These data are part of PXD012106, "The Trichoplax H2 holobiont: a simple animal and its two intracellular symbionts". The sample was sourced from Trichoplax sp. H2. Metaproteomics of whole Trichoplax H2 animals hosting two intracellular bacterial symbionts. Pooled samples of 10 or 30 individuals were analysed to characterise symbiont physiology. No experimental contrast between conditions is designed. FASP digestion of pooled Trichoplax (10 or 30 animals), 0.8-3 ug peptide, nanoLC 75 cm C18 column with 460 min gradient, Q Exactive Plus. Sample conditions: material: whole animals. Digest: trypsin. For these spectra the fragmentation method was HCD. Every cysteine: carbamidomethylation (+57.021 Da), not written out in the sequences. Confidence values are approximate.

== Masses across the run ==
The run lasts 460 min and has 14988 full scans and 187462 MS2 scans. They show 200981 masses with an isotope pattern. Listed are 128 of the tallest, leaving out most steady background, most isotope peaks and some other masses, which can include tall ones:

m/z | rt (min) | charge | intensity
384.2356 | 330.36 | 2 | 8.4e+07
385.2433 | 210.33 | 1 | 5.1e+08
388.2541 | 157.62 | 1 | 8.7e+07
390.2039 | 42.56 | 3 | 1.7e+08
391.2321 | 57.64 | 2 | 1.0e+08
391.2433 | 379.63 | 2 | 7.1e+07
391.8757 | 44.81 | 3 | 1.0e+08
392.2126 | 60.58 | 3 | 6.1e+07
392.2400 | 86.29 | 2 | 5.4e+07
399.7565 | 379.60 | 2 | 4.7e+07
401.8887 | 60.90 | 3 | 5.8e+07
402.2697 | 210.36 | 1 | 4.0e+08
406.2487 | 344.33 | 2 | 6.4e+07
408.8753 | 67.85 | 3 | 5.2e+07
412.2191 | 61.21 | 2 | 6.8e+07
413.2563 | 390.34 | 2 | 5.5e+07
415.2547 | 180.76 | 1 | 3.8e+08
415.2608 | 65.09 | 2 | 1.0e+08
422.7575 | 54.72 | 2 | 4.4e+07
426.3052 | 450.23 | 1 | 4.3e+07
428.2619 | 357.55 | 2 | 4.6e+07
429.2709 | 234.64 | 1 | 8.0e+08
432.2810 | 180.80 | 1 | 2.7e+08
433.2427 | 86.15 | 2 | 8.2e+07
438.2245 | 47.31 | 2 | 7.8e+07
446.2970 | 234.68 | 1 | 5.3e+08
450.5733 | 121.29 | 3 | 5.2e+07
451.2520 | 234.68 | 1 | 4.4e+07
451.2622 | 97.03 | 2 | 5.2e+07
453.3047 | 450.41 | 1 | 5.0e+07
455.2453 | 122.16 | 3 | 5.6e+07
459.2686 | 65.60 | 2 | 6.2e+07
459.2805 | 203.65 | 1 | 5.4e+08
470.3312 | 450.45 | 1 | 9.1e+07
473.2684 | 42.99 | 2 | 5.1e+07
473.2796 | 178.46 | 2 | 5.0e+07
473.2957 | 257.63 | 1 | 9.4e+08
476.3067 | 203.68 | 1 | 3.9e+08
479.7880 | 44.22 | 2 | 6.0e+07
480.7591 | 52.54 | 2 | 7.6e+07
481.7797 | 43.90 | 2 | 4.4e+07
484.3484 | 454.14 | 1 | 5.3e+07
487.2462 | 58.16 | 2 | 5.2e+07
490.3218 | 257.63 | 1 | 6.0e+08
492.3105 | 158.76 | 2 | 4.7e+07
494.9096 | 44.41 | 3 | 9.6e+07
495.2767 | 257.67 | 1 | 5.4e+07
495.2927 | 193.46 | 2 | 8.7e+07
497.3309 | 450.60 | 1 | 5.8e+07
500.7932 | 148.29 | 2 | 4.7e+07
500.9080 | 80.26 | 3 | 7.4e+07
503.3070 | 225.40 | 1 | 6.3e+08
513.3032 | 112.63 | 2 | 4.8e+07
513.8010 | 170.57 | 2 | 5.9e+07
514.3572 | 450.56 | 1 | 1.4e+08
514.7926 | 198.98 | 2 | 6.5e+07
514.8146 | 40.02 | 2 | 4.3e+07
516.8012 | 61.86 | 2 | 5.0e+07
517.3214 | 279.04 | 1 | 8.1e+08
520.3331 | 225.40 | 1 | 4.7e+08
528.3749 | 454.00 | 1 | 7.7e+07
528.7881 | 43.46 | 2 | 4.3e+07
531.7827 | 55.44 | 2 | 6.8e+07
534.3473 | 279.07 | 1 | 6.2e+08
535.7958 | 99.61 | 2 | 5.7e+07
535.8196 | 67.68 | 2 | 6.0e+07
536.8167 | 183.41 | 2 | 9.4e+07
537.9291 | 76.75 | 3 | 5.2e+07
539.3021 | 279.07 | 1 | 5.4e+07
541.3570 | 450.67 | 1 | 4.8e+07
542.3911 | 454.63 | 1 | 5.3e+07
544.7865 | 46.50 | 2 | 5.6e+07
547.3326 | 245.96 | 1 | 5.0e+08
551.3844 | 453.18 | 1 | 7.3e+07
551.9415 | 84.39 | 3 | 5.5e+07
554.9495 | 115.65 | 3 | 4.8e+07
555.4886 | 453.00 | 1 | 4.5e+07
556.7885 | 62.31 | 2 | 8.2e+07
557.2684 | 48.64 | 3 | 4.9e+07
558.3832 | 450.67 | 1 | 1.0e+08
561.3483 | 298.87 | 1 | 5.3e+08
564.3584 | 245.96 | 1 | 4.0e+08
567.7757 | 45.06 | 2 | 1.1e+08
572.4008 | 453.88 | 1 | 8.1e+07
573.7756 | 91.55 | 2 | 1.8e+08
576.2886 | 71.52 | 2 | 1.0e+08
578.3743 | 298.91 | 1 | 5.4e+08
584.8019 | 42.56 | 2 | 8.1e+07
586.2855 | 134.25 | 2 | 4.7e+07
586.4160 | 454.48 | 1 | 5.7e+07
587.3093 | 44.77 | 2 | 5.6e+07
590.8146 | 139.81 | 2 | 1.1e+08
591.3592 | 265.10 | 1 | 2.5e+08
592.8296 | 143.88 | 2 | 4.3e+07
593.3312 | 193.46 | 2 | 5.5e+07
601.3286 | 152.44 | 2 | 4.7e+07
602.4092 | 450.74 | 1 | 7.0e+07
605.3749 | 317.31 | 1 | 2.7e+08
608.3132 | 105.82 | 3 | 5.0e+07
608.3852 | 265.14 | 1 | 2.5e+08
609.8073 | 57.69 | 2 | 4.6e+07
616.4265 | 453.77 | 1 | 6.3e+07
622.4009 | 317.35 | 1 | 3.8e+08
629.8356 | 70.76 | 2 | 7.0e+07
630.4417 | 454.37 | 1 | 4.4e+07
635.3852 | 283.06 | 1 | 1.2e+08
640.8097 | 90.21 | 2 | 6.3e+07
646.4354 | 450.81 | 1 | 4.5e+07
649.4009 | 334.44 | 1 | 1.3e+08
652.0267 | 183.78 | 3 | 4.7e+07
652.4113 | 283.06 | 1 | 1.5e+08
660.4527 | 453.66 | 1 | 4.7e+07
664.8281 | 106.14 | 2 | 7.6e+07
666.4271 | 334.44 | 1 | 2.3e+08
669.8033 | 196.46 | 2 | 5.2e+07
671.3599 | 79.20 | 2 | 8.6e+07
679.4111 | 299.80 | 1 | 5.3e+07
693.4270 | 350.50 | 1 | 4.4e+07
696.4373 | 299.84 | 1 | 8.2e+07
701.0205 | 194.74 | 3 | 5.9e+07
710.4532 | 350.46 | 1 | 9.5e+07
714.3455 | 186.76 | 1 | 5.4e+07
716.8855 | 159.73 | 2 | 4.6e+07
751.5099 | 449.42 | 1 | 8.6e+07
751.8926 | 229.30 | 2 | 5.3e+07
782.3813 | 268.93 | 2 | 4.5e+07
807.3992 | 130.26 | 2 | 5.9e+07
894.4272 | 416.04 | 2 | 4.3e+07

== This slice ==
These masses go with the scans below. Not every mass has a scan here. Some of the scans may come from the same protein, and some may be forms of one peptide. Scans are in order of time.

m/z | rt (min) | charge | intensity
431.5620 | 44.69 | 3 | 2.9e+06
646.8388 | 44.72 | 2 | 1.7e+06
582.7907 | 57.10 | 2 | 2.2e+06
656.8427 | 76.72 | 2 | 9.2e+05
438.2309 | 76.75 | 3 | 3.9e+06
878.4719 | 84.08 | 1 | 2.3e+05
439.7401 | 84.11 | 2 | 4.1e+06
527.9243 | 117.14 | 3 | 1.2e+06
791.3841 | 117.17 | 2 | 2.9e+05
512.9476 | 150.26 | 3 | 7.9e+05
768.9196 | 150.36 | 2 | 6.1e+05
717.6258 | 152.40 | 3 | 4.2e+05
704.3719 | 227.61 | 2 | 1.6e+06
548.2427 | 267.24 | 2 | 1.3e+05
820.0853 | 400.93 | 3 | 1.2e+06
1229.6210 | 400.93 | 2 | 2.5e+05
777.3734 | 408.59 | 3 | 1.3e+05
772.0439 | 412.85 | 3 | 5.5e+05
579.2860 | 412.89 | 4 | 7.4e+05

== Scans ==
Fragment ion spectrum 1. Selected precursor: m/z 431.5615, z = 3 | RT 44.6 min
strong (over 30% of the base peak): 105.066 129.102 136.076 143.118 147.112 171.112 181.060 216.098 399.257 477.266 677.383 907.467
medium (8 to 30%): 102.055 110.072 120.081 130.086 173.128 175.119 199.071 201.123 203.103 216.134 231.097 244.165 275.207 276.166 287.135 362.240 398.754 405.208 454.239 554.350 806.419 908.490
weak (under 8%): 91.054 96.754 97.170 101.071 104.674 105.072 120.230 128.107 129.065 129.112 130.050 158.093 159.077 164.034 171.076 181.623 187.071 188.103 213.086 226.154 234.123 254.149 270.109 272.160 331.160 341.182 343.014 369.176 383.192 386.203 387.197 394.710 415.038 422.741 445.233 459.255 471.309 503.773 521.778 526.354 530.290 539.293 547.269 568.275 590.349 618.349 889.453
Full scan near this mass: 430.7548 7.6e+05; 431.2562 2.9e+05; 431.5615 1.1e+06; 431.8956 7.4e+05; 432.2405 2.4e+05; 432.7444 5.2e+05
Peptide candidates:
1) SQAVTESIDSKK (0.99)
Identified fragments: 101.071 -> Q immonium, 102.055 -> E immonium, 129.102 -> y1-18, 130.086 -> y1-17, 147.112 -> y1, 181.623 -> y3^2+, 188.103 -> a2, 199.071 -> b2-17, 216.098 -> b2, 254.149 -> internal AVT-18, 270.109 -> b3-17, 272.160 -> internal AVT, 275.207 -> y2, 287.135 -> b3, 331.160 -> internal DSK, 362.240 -> y3, 369.176 -> b4-17, 386.203 -> b4, 394.710 -> y7-18^2+, 445.233 -> y8-18^2+, 454.239 -> y8^2+, 459.255 -> y4-18, 477.266 -> y4, 503.773 -> y9^2+, 530.290 -> y10-18^2+, 539.293 -> y10^2+, 590.349 -> y5, 677.383 -> y6, 806.419 -> y7, 889.453 -> y8-18, 907.467 -> y8

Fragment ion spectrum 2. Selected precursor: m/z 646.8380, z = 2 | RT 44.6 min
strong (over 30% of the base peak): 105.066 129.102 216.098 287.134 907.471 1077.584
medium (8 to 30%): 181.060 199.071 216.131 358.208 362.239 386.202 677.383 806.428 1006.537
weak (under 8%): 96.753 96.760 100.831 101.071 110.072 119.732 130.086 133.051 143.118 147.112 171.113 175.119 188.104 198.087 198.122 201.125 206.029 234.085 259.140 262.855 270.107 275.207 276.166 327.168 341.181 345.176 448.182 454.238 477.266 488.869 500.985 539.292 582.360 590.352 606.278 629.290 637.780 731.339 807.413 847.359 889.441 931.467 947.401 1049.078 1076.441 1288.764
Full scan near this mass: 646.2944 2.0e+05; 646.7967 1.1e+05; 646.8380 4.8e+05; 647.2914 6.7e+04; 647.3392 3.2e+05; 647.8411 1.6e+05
The same neutral mass as scan 1, in a different charge state and at about the same time. The peaks in common include scan 1's y3, y4, y5, y6, y7, y8, y8^2+ and y10^2+.
Peptide candidates:
1) SQAVTESIDSKK (0.99)
Identified fragments: 101.071 -> Q immonium, 129.102 -> y1-18, 130.086 -> y1-17, 143.118 -> internal AV-28, 147.112 -> y1, 171.113 -> internal AV, 188.104 -> a2, 198.087 -> b2-18, 199.071 -> b2-17, 201.125 -> internal VT, 216.098 -> b2, 259.140 -> a3, 270.107 -> b3-17, 275.207 -> y2, 287.134 -> b3, 358.208 -> a4, 362.239 -> y3, 386.202 -> b4, 454.238 -> y8^2+, 477.266 -> y4, 539.292 -> y10^2+, 590.352 -> y5, 677.383 -> y6, 806.428 -> y7, 907.471 -> y8, 1006.537 -> y9, 1077.584 -> y10

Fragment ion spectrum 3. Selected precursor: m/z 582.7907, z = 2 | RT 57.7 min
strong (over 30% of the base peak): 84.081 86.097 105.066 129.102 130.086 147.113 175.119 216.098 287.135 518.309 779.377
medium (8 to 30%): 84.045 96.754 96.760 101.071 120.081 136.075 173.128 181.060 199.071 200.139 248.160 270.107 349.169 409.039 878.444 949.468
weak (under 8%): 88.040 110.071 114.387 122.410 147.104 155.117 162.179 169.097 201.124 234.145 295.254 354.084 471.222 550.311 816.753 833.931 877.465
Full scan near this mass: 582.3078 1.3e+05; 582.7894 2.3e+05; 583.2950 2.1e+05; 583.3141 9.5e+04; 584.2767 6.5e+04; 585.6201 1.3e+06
Compared with scan 2, this peptide measures about 128.09 Da lighter. The peaks in common include that scan's b2, b3 and y1. Shifted by that mass: that scan's y3 to 234.145 (y2 here), y4 to 349.169 (y3 here), y8 to 779.377 (y7 here), y9 to 878.444 (y8 here).
Peptide candidates:
1) SQAVTESIDSK (0.99)
Identified fragments: 84.045 -> E-18 immonium, 84.081 -> K-17 immonium, 86.097 -> L/I immonium, 88.040 -> D immonium, 101.071 -> Q immonium, 129.102 -> y1-18, 130.086 -> y1-17, 147.113 -> y1, 173.128 -> internal VT-28, 199.071 -> b2-17, 201.124 -> internal VT, 216.098 -> b2, 234.145 -> y2, 270.107 -> b3-17, 287.135 -> b3, 349.169 -> y3, 779.377 -> y7, 878.444 -> y8

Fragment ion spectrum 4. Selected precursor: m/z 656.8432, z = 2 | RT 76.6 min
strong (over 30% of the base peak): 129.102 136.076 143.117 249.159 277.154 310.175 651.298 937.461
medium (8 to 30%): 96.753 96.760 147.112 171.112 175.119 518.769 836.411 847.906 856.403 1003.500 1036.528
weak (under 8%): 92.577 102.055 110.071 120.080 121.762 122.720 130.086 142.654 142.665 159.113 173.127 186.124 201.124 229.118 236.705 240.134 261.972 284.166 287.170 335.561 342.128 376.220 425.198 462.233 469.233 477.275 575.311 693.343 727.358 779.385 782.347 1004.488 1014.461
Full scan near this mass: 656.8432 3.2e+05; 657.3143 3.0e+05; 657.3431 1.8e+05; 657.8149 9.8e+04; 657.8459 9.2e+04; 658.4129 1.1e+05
Peptide candidates:
1) YLVTGKPEDYK (0.99)
Identified fragments: 102.055 -> E immonium, 129.102 -> y1-18, 130.086 -> y1-17, 136.076 -> Y immonium, 147.112 -> y1, 173.127 -> internal VT-28, 186.124 -> internal GK, 201.124 -> internal VT, 249.159 -> a2, 277.154 -> b2, 287.170 -> internal TGK, 310.175 -> y2, 342.128 -> internal PED, 376.220 -> b3, 425.198 -> y3, 469.233 -> y8^2+, 477.275 -> b4, 518.769 -> y9^2+, 575.311 -> y10^2+, 651.298 -> y5, 779.385 -> y6, 836.411 -> y7, 937.461 -> y8, 1003.500 -> b9, 1036.528 -> y9

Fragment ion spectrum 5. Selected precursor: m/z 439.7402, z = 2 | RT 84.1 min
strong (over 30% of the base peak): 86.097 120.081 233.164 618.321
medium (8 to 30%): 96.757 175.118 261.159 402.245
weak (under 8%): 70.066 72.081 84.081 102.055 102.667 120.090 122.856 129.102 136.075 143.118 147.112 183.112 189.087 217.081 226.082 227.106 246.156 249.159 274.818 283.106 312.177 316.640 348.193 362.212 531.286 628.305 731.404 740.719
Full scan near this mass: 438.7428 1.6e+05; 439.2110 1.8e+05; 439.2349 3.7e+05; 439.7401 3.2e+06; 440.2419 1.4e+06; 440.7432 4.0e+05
Peptide candidates:
1) FLSEGVAR (0.99)
Identified fragments: 72.081 -> V immonium, 86.097 -> L/I immonium, 102.055 -> E immonium, 120.081 -> F immonium, 175.118 -> y1, 189.087 -> internal SE-28, 217.081 -> internal SE, 233.164 -> a2, 246.156 -> y2, 261.159 -> b2, 348.193 -> b3, 402.245 -> y4, 531.286 -> y5, 618.321 -> y6, 731.404 -> y7

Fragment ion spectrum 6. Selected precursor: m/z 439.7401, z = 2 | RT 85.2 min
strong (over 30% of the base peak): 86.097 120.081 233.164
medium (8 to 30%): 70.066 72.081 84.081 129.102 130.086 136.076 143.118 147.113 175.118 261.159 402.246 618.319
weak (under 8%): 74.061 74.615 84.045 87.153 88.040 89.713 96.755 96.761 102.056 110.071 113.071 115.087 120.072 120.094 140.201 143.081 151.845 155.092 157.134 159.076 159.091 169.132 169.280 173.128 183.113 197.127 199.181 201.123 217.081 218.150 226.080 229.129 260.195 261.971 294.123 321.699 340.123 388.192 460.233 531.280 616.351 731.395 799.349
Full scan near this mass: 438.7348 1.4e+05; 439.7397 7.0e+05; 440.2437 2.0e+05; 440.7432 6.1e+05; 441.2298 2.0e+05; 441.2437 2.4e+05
The same precursor as scan 5. The peaks in common include that scan's b2, y1, y4, y6 and y7.
Peptide candidates:
1) FLSEGVAR (0.95)
Identified fragments: 72.081 -> V immonium, 84.045 -> E-18 immonium, 86.097 -> L/I immonium, 102.056 -> E immonium, 120.081 -> F immonium, 173.128 -> internal LS-28, 175.118 -> y1, 183.113 -> internal LS-18, 201.123 -> internal LS, 217.081 -> internal SE, 229.129 -> y2-17, 233.164 -> a2, 261.159 -> b2, 402.246 -> y4, 618.319 -> y6, 731.395 -> y7

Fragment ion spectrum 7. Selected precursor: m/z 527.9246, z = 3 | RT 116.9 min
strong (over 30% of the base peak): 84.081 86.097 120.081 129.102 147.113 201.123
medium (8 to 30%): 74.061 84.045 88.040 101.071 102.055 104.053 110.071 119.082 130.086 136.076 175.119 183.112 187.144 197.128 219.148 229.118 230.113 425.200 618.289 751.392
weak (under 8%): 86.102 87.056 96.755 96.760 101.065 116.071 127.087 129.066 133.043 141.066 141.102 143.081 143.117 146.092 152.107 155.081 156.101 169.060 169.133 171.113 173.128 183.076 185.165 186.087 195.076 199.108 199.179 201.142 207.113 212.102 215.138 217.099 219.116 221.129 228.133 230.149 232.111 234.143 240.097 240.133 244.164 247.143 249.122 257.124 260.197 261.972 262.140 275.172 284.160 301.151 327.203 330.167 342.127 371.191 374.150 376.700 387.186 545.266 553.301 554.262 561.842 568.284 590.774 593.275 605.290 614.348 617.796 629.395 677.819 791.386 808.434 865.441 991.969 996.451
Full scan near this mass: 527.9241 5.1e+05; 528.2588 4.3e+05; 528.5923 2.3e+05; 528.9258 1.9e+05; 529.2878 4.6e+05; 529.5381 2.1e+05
Peptide candidates:
1) DLTQQMNPTKYDK (0.98)
Identified fragments: 74.061 -> y1^2+, 84.045 -> Q-17 immonium, 84.081 -> K-17 immonium, 86.097 -> L/I immonium, 87.056 -> N immonium, 88.040 -> a1, 101.071 -> Q immonium, 104.053 -> M immonium, 129.102 -> y1-18, 130.086 -> y1-17, 136.076 -> Y immonium, 147.113 -> y1, 171.113 -> internal PT-28, 187.144 -> internal LT-28, 197.128 -> internal LT-18, 199.108 -> internal PT, 201.123 -> a2, 212.102 -> internal NP, 215.138 -> internal LT, 229.118 -> b2, 230.113 -> internal TQ, 230.149 -> internal TK, 257.124 -> internal QQ, 262.140 -> y2, 327.203 -> internal PTK, 330.167 -> b3, 374.150 -> internal QMN, 425.200 -> y3, 553.301 -> y4, 554.262 -> y9-17^2+, 568.284 -> b5-18, 605.290 -> internal PTKYD, 617.796 -> y10-18^2+, 618.289 -> y10-17^2+, 751.392 -> y6, 791.386 -> precursor^2+, 865.441 -> y7

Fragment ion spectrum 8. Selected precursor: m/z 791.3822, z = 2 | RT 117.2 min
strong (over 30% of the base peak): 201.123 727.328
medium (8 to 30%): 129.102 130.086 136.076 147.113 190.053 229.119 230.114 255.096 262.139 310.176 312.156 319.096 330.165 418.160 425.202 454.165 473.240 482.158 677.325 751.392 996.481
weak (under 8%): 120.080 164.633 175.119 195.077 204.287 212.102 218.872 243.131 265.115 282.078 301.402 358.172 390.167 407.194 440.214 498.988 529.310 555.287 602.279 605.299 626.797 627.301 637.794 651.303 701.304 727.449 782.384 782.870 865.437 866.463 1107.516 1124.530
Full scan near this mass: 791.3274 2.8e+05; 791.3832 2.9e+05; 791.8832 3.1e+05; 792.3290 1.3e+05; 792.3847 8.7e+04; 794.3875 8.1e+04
Same neutral mass as scan 7, at another charge and at about the same time. Recurring here: scan 7's b2, b3, y1, y2, y3, y6 and y7.
Peptide candidates:
1) DLTQQMNPTKYDK (0.99)
Identified fragments: 129.102 -> y1-18, 130.086 -> y1-17, 136.076 -> Y immonium, 147.113 -> y1, 201.123 -> a2, 229.119 -> b2, 262.139 -> y2, 312.156 -> b3-18, 330.165 -> b3, 358.172 -> internal TQQ, 407.194 -> y3-18, 425.202 -> y3, 440.214 -> b4-18, 626.797 -> y10^2+, 627.301 -> y10^2+ iso1, 677.325 -> y11^2+, 751.392 -> y6, 782.384 -> precursor-18^2+, 782.870 -> precursor-17^2+, 865.437 -> y7, 996.481 -> y8, 1107.516 -> y9-17, 1124.530 -> y9

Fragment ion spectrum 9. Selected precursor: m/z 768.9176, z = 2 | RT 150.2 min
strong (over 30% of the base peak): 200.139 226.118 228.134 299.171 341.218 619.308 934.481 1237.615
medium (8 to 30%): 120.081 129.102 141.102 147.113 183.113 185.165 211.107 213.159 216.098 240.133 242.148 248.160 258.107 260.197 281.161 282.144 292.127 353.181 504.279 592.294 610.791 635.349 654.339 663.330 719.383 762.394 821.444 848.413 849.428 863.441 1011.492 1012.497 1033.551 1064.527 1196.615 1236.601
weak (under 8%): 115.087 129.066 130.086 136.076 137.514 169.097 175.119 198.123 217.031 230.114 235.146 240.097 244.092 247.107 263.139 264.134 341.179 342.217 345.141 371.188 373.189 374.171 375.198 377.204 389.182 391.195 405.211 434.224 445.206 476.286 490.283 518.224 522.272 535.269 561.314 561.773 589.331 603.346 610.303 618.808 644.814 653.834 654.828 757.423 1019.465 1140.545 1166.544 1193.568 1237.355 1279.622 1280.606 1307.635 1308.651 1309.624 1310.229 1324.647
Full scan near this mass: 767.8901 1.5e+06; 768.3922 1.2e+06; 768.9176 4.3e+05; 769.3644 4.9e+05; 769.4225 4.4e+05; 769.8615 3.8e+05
Peptide candidates:
1) VIQYVATVAGTGETK (0.99)
Identified fragments: 129.102 -> y1-18, 130.086 -> y1-17, 136.076 -> Y immonium, 147.113 -> y1, 185.165 -> a2, 213.159 -> b2, 216.098 -> internal GTG, 230.114 -> internal AGT, 248.160 -> y2, 341.218 -> b3, 345.141 -> internal GTGE, 373.189 -> y8-17^2+, 377.204 -> y3, 391.195 -> internal QYV, 405.211 -> internal IQY, 434.224 -> y4, 476.286 -> a4, 504.279 -> b4, 535.269 -> y5, 592.294 -> y6, 603.346 -> b5, 653.834 -> y13-18^2+, 663.330 -> y7, 719.383 -> y14^2+, 757.423 -> b7-18, 762.394 -> y8, 863.441 -> y9, 934.481 -> y10, 1033.551 -> y11, 1196.615 -> y12, 1307.635 -> y13-17
Likely co-fragmented peptide: NLAPQYESAATELK (2+, m/z 767.89): 228.134 -> b2, 260.197 -> y2, 299.171 -> b3, 490.283 -> y4, 1011.492 -> y9, 1236.601 -> y11

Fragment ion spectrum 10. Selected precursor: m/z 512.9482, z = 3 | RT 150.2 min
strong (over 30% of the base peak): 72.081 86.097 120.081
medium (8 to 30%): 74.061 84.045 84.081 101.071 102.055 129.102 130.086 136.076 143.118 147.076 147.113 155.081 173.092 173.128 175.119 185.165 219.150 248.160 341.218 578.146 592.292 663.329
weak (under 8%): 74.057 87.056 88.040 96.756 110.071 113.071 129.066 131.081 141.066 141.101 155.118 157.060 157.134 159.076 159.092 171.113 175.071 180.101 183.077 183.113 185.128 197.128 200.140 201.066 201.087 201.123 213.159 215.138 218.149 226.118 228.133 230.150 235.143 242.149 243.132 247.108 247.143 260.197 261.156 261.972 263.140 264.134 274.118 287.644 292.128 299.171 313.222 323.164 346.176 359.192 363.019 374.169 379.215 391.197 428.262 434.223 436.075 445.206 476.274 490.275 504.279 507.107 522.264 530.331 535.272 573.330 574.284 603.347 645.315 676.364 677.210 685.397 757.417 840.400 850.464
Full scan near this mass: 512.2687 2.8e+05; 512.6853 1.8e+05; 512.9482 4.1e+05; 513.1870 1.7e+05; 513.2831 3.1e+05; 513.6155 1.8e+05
Same neutral mass as scan 9, at another charge and at about the same time. Recurring here: scan 9's b4, b5, y1, y2, y4, y5, y6 and y7.
Peptide candidates:
1) VIQYVATVAGTGETK (0.99)
Identified fragments: 72.081 -> V immonium, 74.061 -> y1^2+, 84.045 -> E-18 immonium, 84.081 -> K-17 immonium, 86.097 -> L/I immonium, 101.071 -> Q immonium, 102.055 -> E immonium, 129.066 -> internal AG, 129.102 -> y1-18, 130.086 -> y1-17, 131.081 -> internal GT-28, 136.076 -> Y immonium, 141.066 -> internal GT-18, 143.118 -> internal VA-28, 147.113 -> y1, 155.081 -> internal AT-18, 159.076 -> internal GT, 171.113 -> internal VA, 173.092 -> internal AT, 173.128 -> internal TV-28, 180.101 -> y3-18^2+, 183.113 -> internal TV-18, 185.165 -> a2, 201.123 -> internal TV, 213.159 -> b2, 228.133 -> internal VAG, 230.150 -> y2-18, 235.143 -> internal YV-28, 242.149 -> internal IQ, 248.160 -> y2, 263.140 -> internal YV, 264.134 -> internal QY-28, 287.644 -> y6-18^2+, 292.128 -> internal QY, 313.222 -> a3, 323.164 -> y7-18^2+, 341.218 -> b3, 359.192 -> y3-18, 391.197 -> internal QYV, 434.223 -> y4, 504.279 -> b4, 535.272 -> y5, 574.284 -> y6-18, 592.292 -> y6, 603.347 -> b5, 645.315 -> y7-18, 663.329 -> y7, 757.417 -> b7-18

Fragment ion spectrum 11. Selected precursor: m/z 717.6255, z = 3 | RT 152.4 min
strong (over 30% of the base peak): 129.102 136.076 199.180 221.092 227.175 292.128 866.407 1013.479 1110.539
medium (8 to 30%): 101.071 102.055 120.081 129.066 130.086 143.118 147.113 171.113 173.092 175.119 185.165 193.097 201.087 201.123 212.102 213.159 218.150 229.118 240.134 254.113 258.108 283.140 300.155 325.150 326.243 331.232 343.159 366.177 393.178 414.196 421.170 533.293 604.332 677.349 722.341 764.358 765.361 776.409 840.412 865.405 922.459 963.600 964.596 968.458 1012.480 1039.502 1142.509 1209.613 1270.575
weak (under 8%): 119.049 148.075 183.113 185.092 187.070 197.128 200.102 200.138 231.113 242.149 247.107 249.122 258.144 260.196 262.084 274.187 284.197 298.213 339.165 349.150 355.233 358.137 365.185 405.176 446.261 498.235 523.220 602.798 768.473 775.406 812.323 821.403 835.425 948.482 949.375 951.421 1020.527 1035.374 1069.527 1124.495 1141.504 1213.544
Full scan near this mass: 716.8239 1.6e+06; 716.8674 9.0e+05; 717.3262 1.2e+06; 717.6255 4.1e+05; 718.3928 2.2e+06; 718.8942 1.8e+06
Peptide candidates:
1) IDAVDDEEEWHATCDSMK (0.90)
Identified fragments: 102.055 -> E immonium, 129.102 -> y1-18, 130.086 -> y1-17, 147.113 -> y1, 201.123 -> a2, 229.118 -> b2, 300.155 -> b3, 365.185 -> y3, 812.323 -> y7
Likely co-fragmented peptide: YGAEFTCASDLAK (2+, m/z 716.82): 218.150 -> y2, 221.092 -> b2, 292.128 -> b3, 331.232 -> y3, 421.170 -> b4, 446.261 -> y4, 533.293 -> y5, 604.332 -> y6, 764.358 -> y7, 865.405 -> y8, 1012.480 -> y9

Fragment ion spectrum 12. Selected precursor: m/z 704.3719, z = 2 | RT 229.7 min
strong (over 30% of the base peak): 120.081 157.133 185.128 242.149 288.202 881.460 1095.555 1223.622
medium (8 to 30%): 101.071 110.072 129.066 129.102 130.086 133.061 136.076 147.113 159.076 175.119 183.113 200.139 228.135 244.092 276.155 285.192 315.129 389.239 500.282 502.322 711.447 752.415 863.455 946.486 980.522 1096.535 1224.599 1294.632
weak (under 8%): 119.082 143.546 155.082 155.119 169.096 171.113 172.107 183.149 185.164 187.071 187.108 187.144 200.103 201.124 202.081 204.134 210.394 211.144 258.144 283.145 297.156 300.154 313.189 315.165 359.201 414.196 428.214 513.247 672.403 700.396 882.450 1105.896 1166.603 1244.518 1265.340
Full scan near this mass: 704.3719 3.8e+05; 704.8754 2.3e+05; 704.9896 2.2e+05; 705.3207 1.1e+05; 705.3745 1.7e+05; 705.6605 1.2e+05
Peptide candidates:
1) IAGADVESYLLEK (0.99)
Identified fragments: 101.071 -> internal AG-28, 129.066 -> internal AG, 129.102 -> y1-18, 130.086 -> y1-17, 136.076 -> Y immonium, 147.113 -> y1, 157.133 -> a2, 159.076 -> internal AD-28, 185.128 -> b2, 187.071 -> internal AD, 200.103 -> internal AGA, 242.149 -> b3, 244.092 -> internal GAD, 258.144 -> y2-18, 276.155 -> y2, 285.192 -> a4, 313.189 -> b4, 315.129 -> internal AGAD, 389.239 -> y3, 428.214 -> b5, 502.322 -> y4, 752.415 -> y6, 863.455 -> y7-18, 881.460 -> y7, 980.522 -> y8, 1095.555 -> y9, 1166.603 -> y10, 1223.622 -> y11

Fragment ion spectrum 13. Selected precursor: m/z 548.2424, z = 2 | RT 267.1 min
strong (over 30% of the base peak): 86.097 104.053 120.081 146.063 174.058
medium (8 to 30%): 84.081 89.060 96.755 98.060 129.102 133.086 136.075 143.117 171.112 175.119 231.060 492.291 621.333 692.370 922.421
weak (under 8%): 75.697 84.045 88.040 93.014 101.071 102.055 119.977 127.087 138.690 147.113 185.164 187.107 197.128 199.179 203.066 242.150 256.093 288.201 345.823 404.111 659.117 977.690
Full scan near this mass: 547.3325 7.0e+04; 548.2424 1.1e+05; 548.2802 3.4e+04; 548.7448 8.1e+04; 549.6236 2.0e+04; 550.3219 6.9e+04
Peptide candidates:
1) [Acetyl]-MDDAEGFLR (0.99)
Identified fragments: 84.045 -> E-18 immonium, 86.097 -> L/I immonium, 88.040 -> D immonium, 102.055 -> E immonium, 104.053 -> M immonium, 120.081 -> F immonium, 146.063 -> a1, 174.058 -> b1, 175.119 -> y1, 203.066 -> internal DD-28, 231.060 -> internal DD, 288.201 -> y2, 404.111 -> b3, 492.291 -> y4, 621.333 -> y5, 692.370 -> y6, 922.421 -> y8

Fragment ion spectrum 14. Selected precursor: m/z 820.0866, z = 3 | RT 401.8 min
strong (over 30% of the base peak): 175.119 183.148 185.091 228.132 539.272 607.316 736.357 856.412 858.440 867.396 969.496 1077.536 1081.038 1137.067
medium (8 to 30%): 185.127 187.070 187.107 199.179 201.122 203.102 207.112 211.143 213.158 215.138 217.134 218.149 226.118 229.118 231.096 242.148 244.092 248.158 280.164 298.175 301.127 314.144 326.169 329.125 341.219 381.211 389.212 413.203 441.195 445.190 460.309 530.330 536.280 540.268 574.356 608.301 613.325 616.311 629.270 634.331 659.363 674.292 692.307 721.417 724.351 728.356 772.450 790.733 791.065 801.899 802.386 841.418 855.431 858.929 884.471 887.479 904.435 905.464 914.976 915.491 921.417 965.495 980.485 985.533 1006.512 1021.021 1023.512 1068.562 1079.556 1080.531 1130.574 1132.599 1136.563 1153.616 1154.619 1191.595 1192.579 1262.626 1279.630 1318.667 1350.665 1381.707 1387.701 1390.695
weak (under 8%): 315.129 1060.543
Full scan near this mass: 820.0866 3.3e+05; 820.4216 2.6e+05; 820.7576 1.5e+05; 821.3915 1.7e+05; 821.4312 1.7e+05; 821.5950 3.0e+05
Peptide candidates:
1) KQNLEDQIVQANPLMEAFGNAK (0.99)
Identified fragments: 201.122 -> y2-17, 218.149 -> y2, 314.144 -> internal QAN, 341.219 -> internal QIV, 389.212 -> y4, 536.280 -> y5, 539.272 -> y10^2+, 607.316 -> y6, 613.325 -> b5, 634.331 -> b11^2+, 728.356 -> b6, 736.357 -> y7, 856.412 -> b7, 867.396 -> y8, 969.496 -> b8, 980.485 -> y9, 1068.562 -> b9, 1077.536 -> y10, 1191.595 -> y11, 1262.626 -> y12, 1381.707 -> b12

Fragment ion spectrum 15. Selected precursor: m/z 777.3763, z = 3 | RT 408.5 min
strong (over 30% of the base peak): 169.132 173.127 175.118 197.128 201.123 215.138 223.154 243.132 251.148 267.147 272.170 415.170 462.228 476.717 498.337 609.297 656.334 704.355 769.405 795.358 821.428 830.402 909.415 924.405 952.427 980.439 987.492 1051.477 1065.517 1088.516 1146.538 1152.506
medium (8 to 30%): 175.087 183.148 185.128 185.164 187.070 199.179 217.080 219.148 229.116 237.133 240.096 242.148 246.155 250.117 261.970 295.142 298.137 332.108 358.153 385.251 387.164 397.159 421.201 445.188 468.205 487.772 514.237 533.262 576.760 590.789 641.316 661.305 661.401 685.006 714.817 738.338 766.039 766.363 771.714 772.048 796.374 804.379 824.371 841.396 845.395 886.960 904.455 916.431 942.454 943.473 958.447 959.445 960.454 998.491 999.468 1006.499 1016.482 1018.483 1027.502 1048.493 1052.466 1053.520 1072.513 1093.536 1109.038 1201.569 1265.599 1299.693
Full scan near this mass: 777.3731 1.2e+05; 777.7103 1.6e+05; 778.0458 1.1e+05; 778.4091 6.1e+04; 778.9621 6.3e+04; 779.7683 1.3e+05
Peptide candidates:
1) NYHVFYQILTAADDQM[Oxidation]KEK (0.99)
Identified fragments: 250.117 -> a2, 397.159 -> b3-18, 415.170 -> b3, 468.205 -> b7-17^2+, 476.717 -> b7^2+, 514.237 -> b4, 533.262 -> b8^2+, 576.760 -> y10^2+, 661.305 -> b5, 685.006 -> y17^3+, 771.714 -> precursor-17^3+, 772.048 -> precursor-17^3+ iso1, 796.374 -> a6, 824.371 -> b6, 845.395 -> y7-64, 909.415 -> y7, 916.431 -> y8-64, 952.427 -> b7, 980.439 -> y8, 1018.483 -> y17-17^2+, 1048.493 -> b8-17, 1051.477 -> y9, 1065.517 -> b8, 1088.516 -> y10-64, 1152.506 -> y10, 1265.599 -> y11

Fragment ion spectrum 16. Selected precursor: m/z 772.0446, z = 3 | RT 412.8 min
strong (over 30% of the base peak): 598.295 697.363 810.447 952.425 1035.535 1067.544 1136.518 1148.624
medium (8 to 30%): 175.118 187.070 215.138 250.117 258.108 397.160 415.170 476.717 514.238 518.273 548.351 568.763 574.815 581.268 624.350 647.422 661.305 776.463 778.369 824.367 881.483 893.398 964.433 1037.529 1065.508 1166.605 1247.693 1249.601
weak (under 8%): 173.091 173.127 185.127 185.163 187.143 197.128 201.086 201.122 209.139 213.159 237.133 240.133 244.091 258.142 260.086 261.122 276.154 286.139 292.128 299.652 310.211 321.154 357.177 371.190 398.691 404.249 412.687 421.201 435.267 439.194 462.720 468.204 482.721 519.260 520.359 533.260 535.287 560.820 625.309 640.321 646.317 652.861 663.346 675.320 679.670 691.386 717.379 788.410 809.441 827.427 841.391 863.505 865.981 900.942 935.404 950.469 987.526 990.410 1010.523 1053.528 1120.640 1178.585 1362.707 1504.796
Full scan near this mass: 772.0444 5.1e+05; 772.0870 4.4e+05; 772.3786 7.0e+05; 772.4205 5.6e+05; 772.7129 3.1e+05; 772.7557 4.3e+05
Against scan 15, the neutral mass is about 16.00 Da lighter. Recurring here: that scan's b3, b4, b5, b6, b7, b7^2+, b8 and b8^2+. Moved by the same mass, divided by the ion's charge: scan 15's y8 to 964.433, y10 to 1136.518, y10^2+ to 568.763, y11 to 1249.601, y17^3+ to 679.670.
Peptide candidates:
1) NYHVFYQILTAADDQMKEK (0.99)
Identified fragments: 250.117 -> a2, 258.108 -> internal AAD, 258.142 -> y2-18, 276.154 -> y2, 397.160 -> b3-18, 404.249 -> y3, 412.687 -> b6^2+, 415.170 -> b3, 439.194 -> internal FYQ, 468.204 -> b7-17^2+, 476.717 -> b7^2+, 482.721 -> y8^2+, 514.238 -> b4, 533.260 -> b8^2+, 535.287 -> y4, 568.763 -> y10^2+, 625.309 -> y11^2+, 640.321 -> b10^2+, 646.317 -> y5-17, 661.305 -> b5, 663.346 -> y5, 679.670 -> y17^3+, 778.369 -> y6, 824.367 -> b6, 893.398 -> y7, 900.942 -> y15^2+, 935.404 -> b7-17, 950.469 -> y16^2+, 952.425 -> b7, 964.433 -> y8, 1065.508 -> b8, 1136.518 -> y10, 1178.585 -> b9, 1249.601 -> y11
Likely co-fragmented peptide: ALLHLVESGDLVGEALVPYYR (3+, m/z 772.09): 175.118 -> y1, 185.127 -> b2, 435.267 -> b4, 548.351 -> b5, 598.295 -> y4, 647.422 -> b6, 697.363 -> y5, 776.463 -> b7, 810.447 -> y6, 881.483 -> y7, 1010.523 -> y8, 1035.535 -> b10, 1067.544 -> y9, 1148.624 -> b11, 1166.605 -> y10, 1247.693 -> b12, 1504.796 -> b15

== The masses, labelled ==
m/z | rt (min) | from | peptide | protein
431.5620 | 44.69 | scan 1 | SQAVTESIDSKK | Myosin motor domain-containing protein (B3RQ46)
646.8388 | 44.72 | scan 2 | SQAVTESIDSKK | Myosin motor domain-containing protein (B3RQ46)
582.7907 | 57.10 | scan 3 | SQAVTESIDSK | Myosin motor domain-containing protein (B3RQ46)
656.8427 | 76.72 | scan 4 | YLVTGKPEDYK | Myosin motor domain-containing protein (B3RQ46)
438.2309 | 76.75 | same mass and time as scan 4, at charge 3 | YLVTGKPEDYK | Myosin motor domain-containing protein (B3RQ46)
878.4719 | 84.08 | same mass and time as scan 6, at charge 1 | FLSEGVAR | Myosin motor domain-containing protein (B3RQ46)
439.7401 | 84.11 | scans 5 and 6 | FLSEGVAR | Myosin motor domain-containing protein (B3RQ46)
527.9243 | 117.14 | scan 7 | DLTQQMNPTKYDK | Myosin motor domain-containing protein (B3RQ46)
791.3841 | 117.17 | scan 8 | DLTQQMNPTKYDK | Myosin motor domain-containing protein (B3RQ46)
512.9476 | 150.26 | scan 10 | VIQYVATVAGTGETK | Myosin motor domain-containing protein (B3RQ46)
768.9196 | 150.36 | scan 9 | VIQYVATVAGTGETK | Myosin motor domain-containing protein (B3RQ46)
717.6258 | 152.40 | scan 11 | IDAVDDEEEWHATCDSMK | Myosin motor domain-containing protein (B3RQ46)
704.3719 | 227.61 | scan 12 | IAGADVESYLLEK | Myosin motor domain-containing protein (B3RQ46)
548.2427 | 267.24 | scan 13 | [Acetyl]-MDDAEGFLR | Myosin motor domain-containing protein (B3RQ46)
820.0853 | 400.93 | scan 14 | KQNLEDQIVQANPLMEAFGNAK | Myosin motor domain-containing protein (B3RQ46)
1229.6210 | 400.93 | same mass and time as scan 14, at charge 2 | KQNLEDQIVQANPLMEAFGNAK | Myosin motor domain-containing protein (B3RQ46)
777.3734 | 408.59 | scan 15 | NYHVFYQILTAADDQM[Oxidation]KEK | Myosin motor domain-containing protein (B3RQ46)
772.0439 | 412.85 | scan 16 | NYHVFYQILTAADDQMKEK | Myosin motor domain-containing protein (B3RQ46)
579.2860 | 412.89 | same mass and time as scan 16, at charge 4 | NYHVFYQILTAADDQMKEK | Myosin motor domain-containing protein (B3RQ46)

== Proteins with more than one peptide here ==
- Scans 1, 2, 3, 4, 5, 6, 7, 8, 9, 10, 11, 12, 13, 14, 15 and 16: 11 peptides of Myosin motor domain-containing protein (TRIADDRAFT_20764, B3RQ46, Trichoplax adhaerens). These scans cover residues 1-9, 12-23, 62-74, 179-193, 197-218, 242-254 and 266-321 of its 850 residues.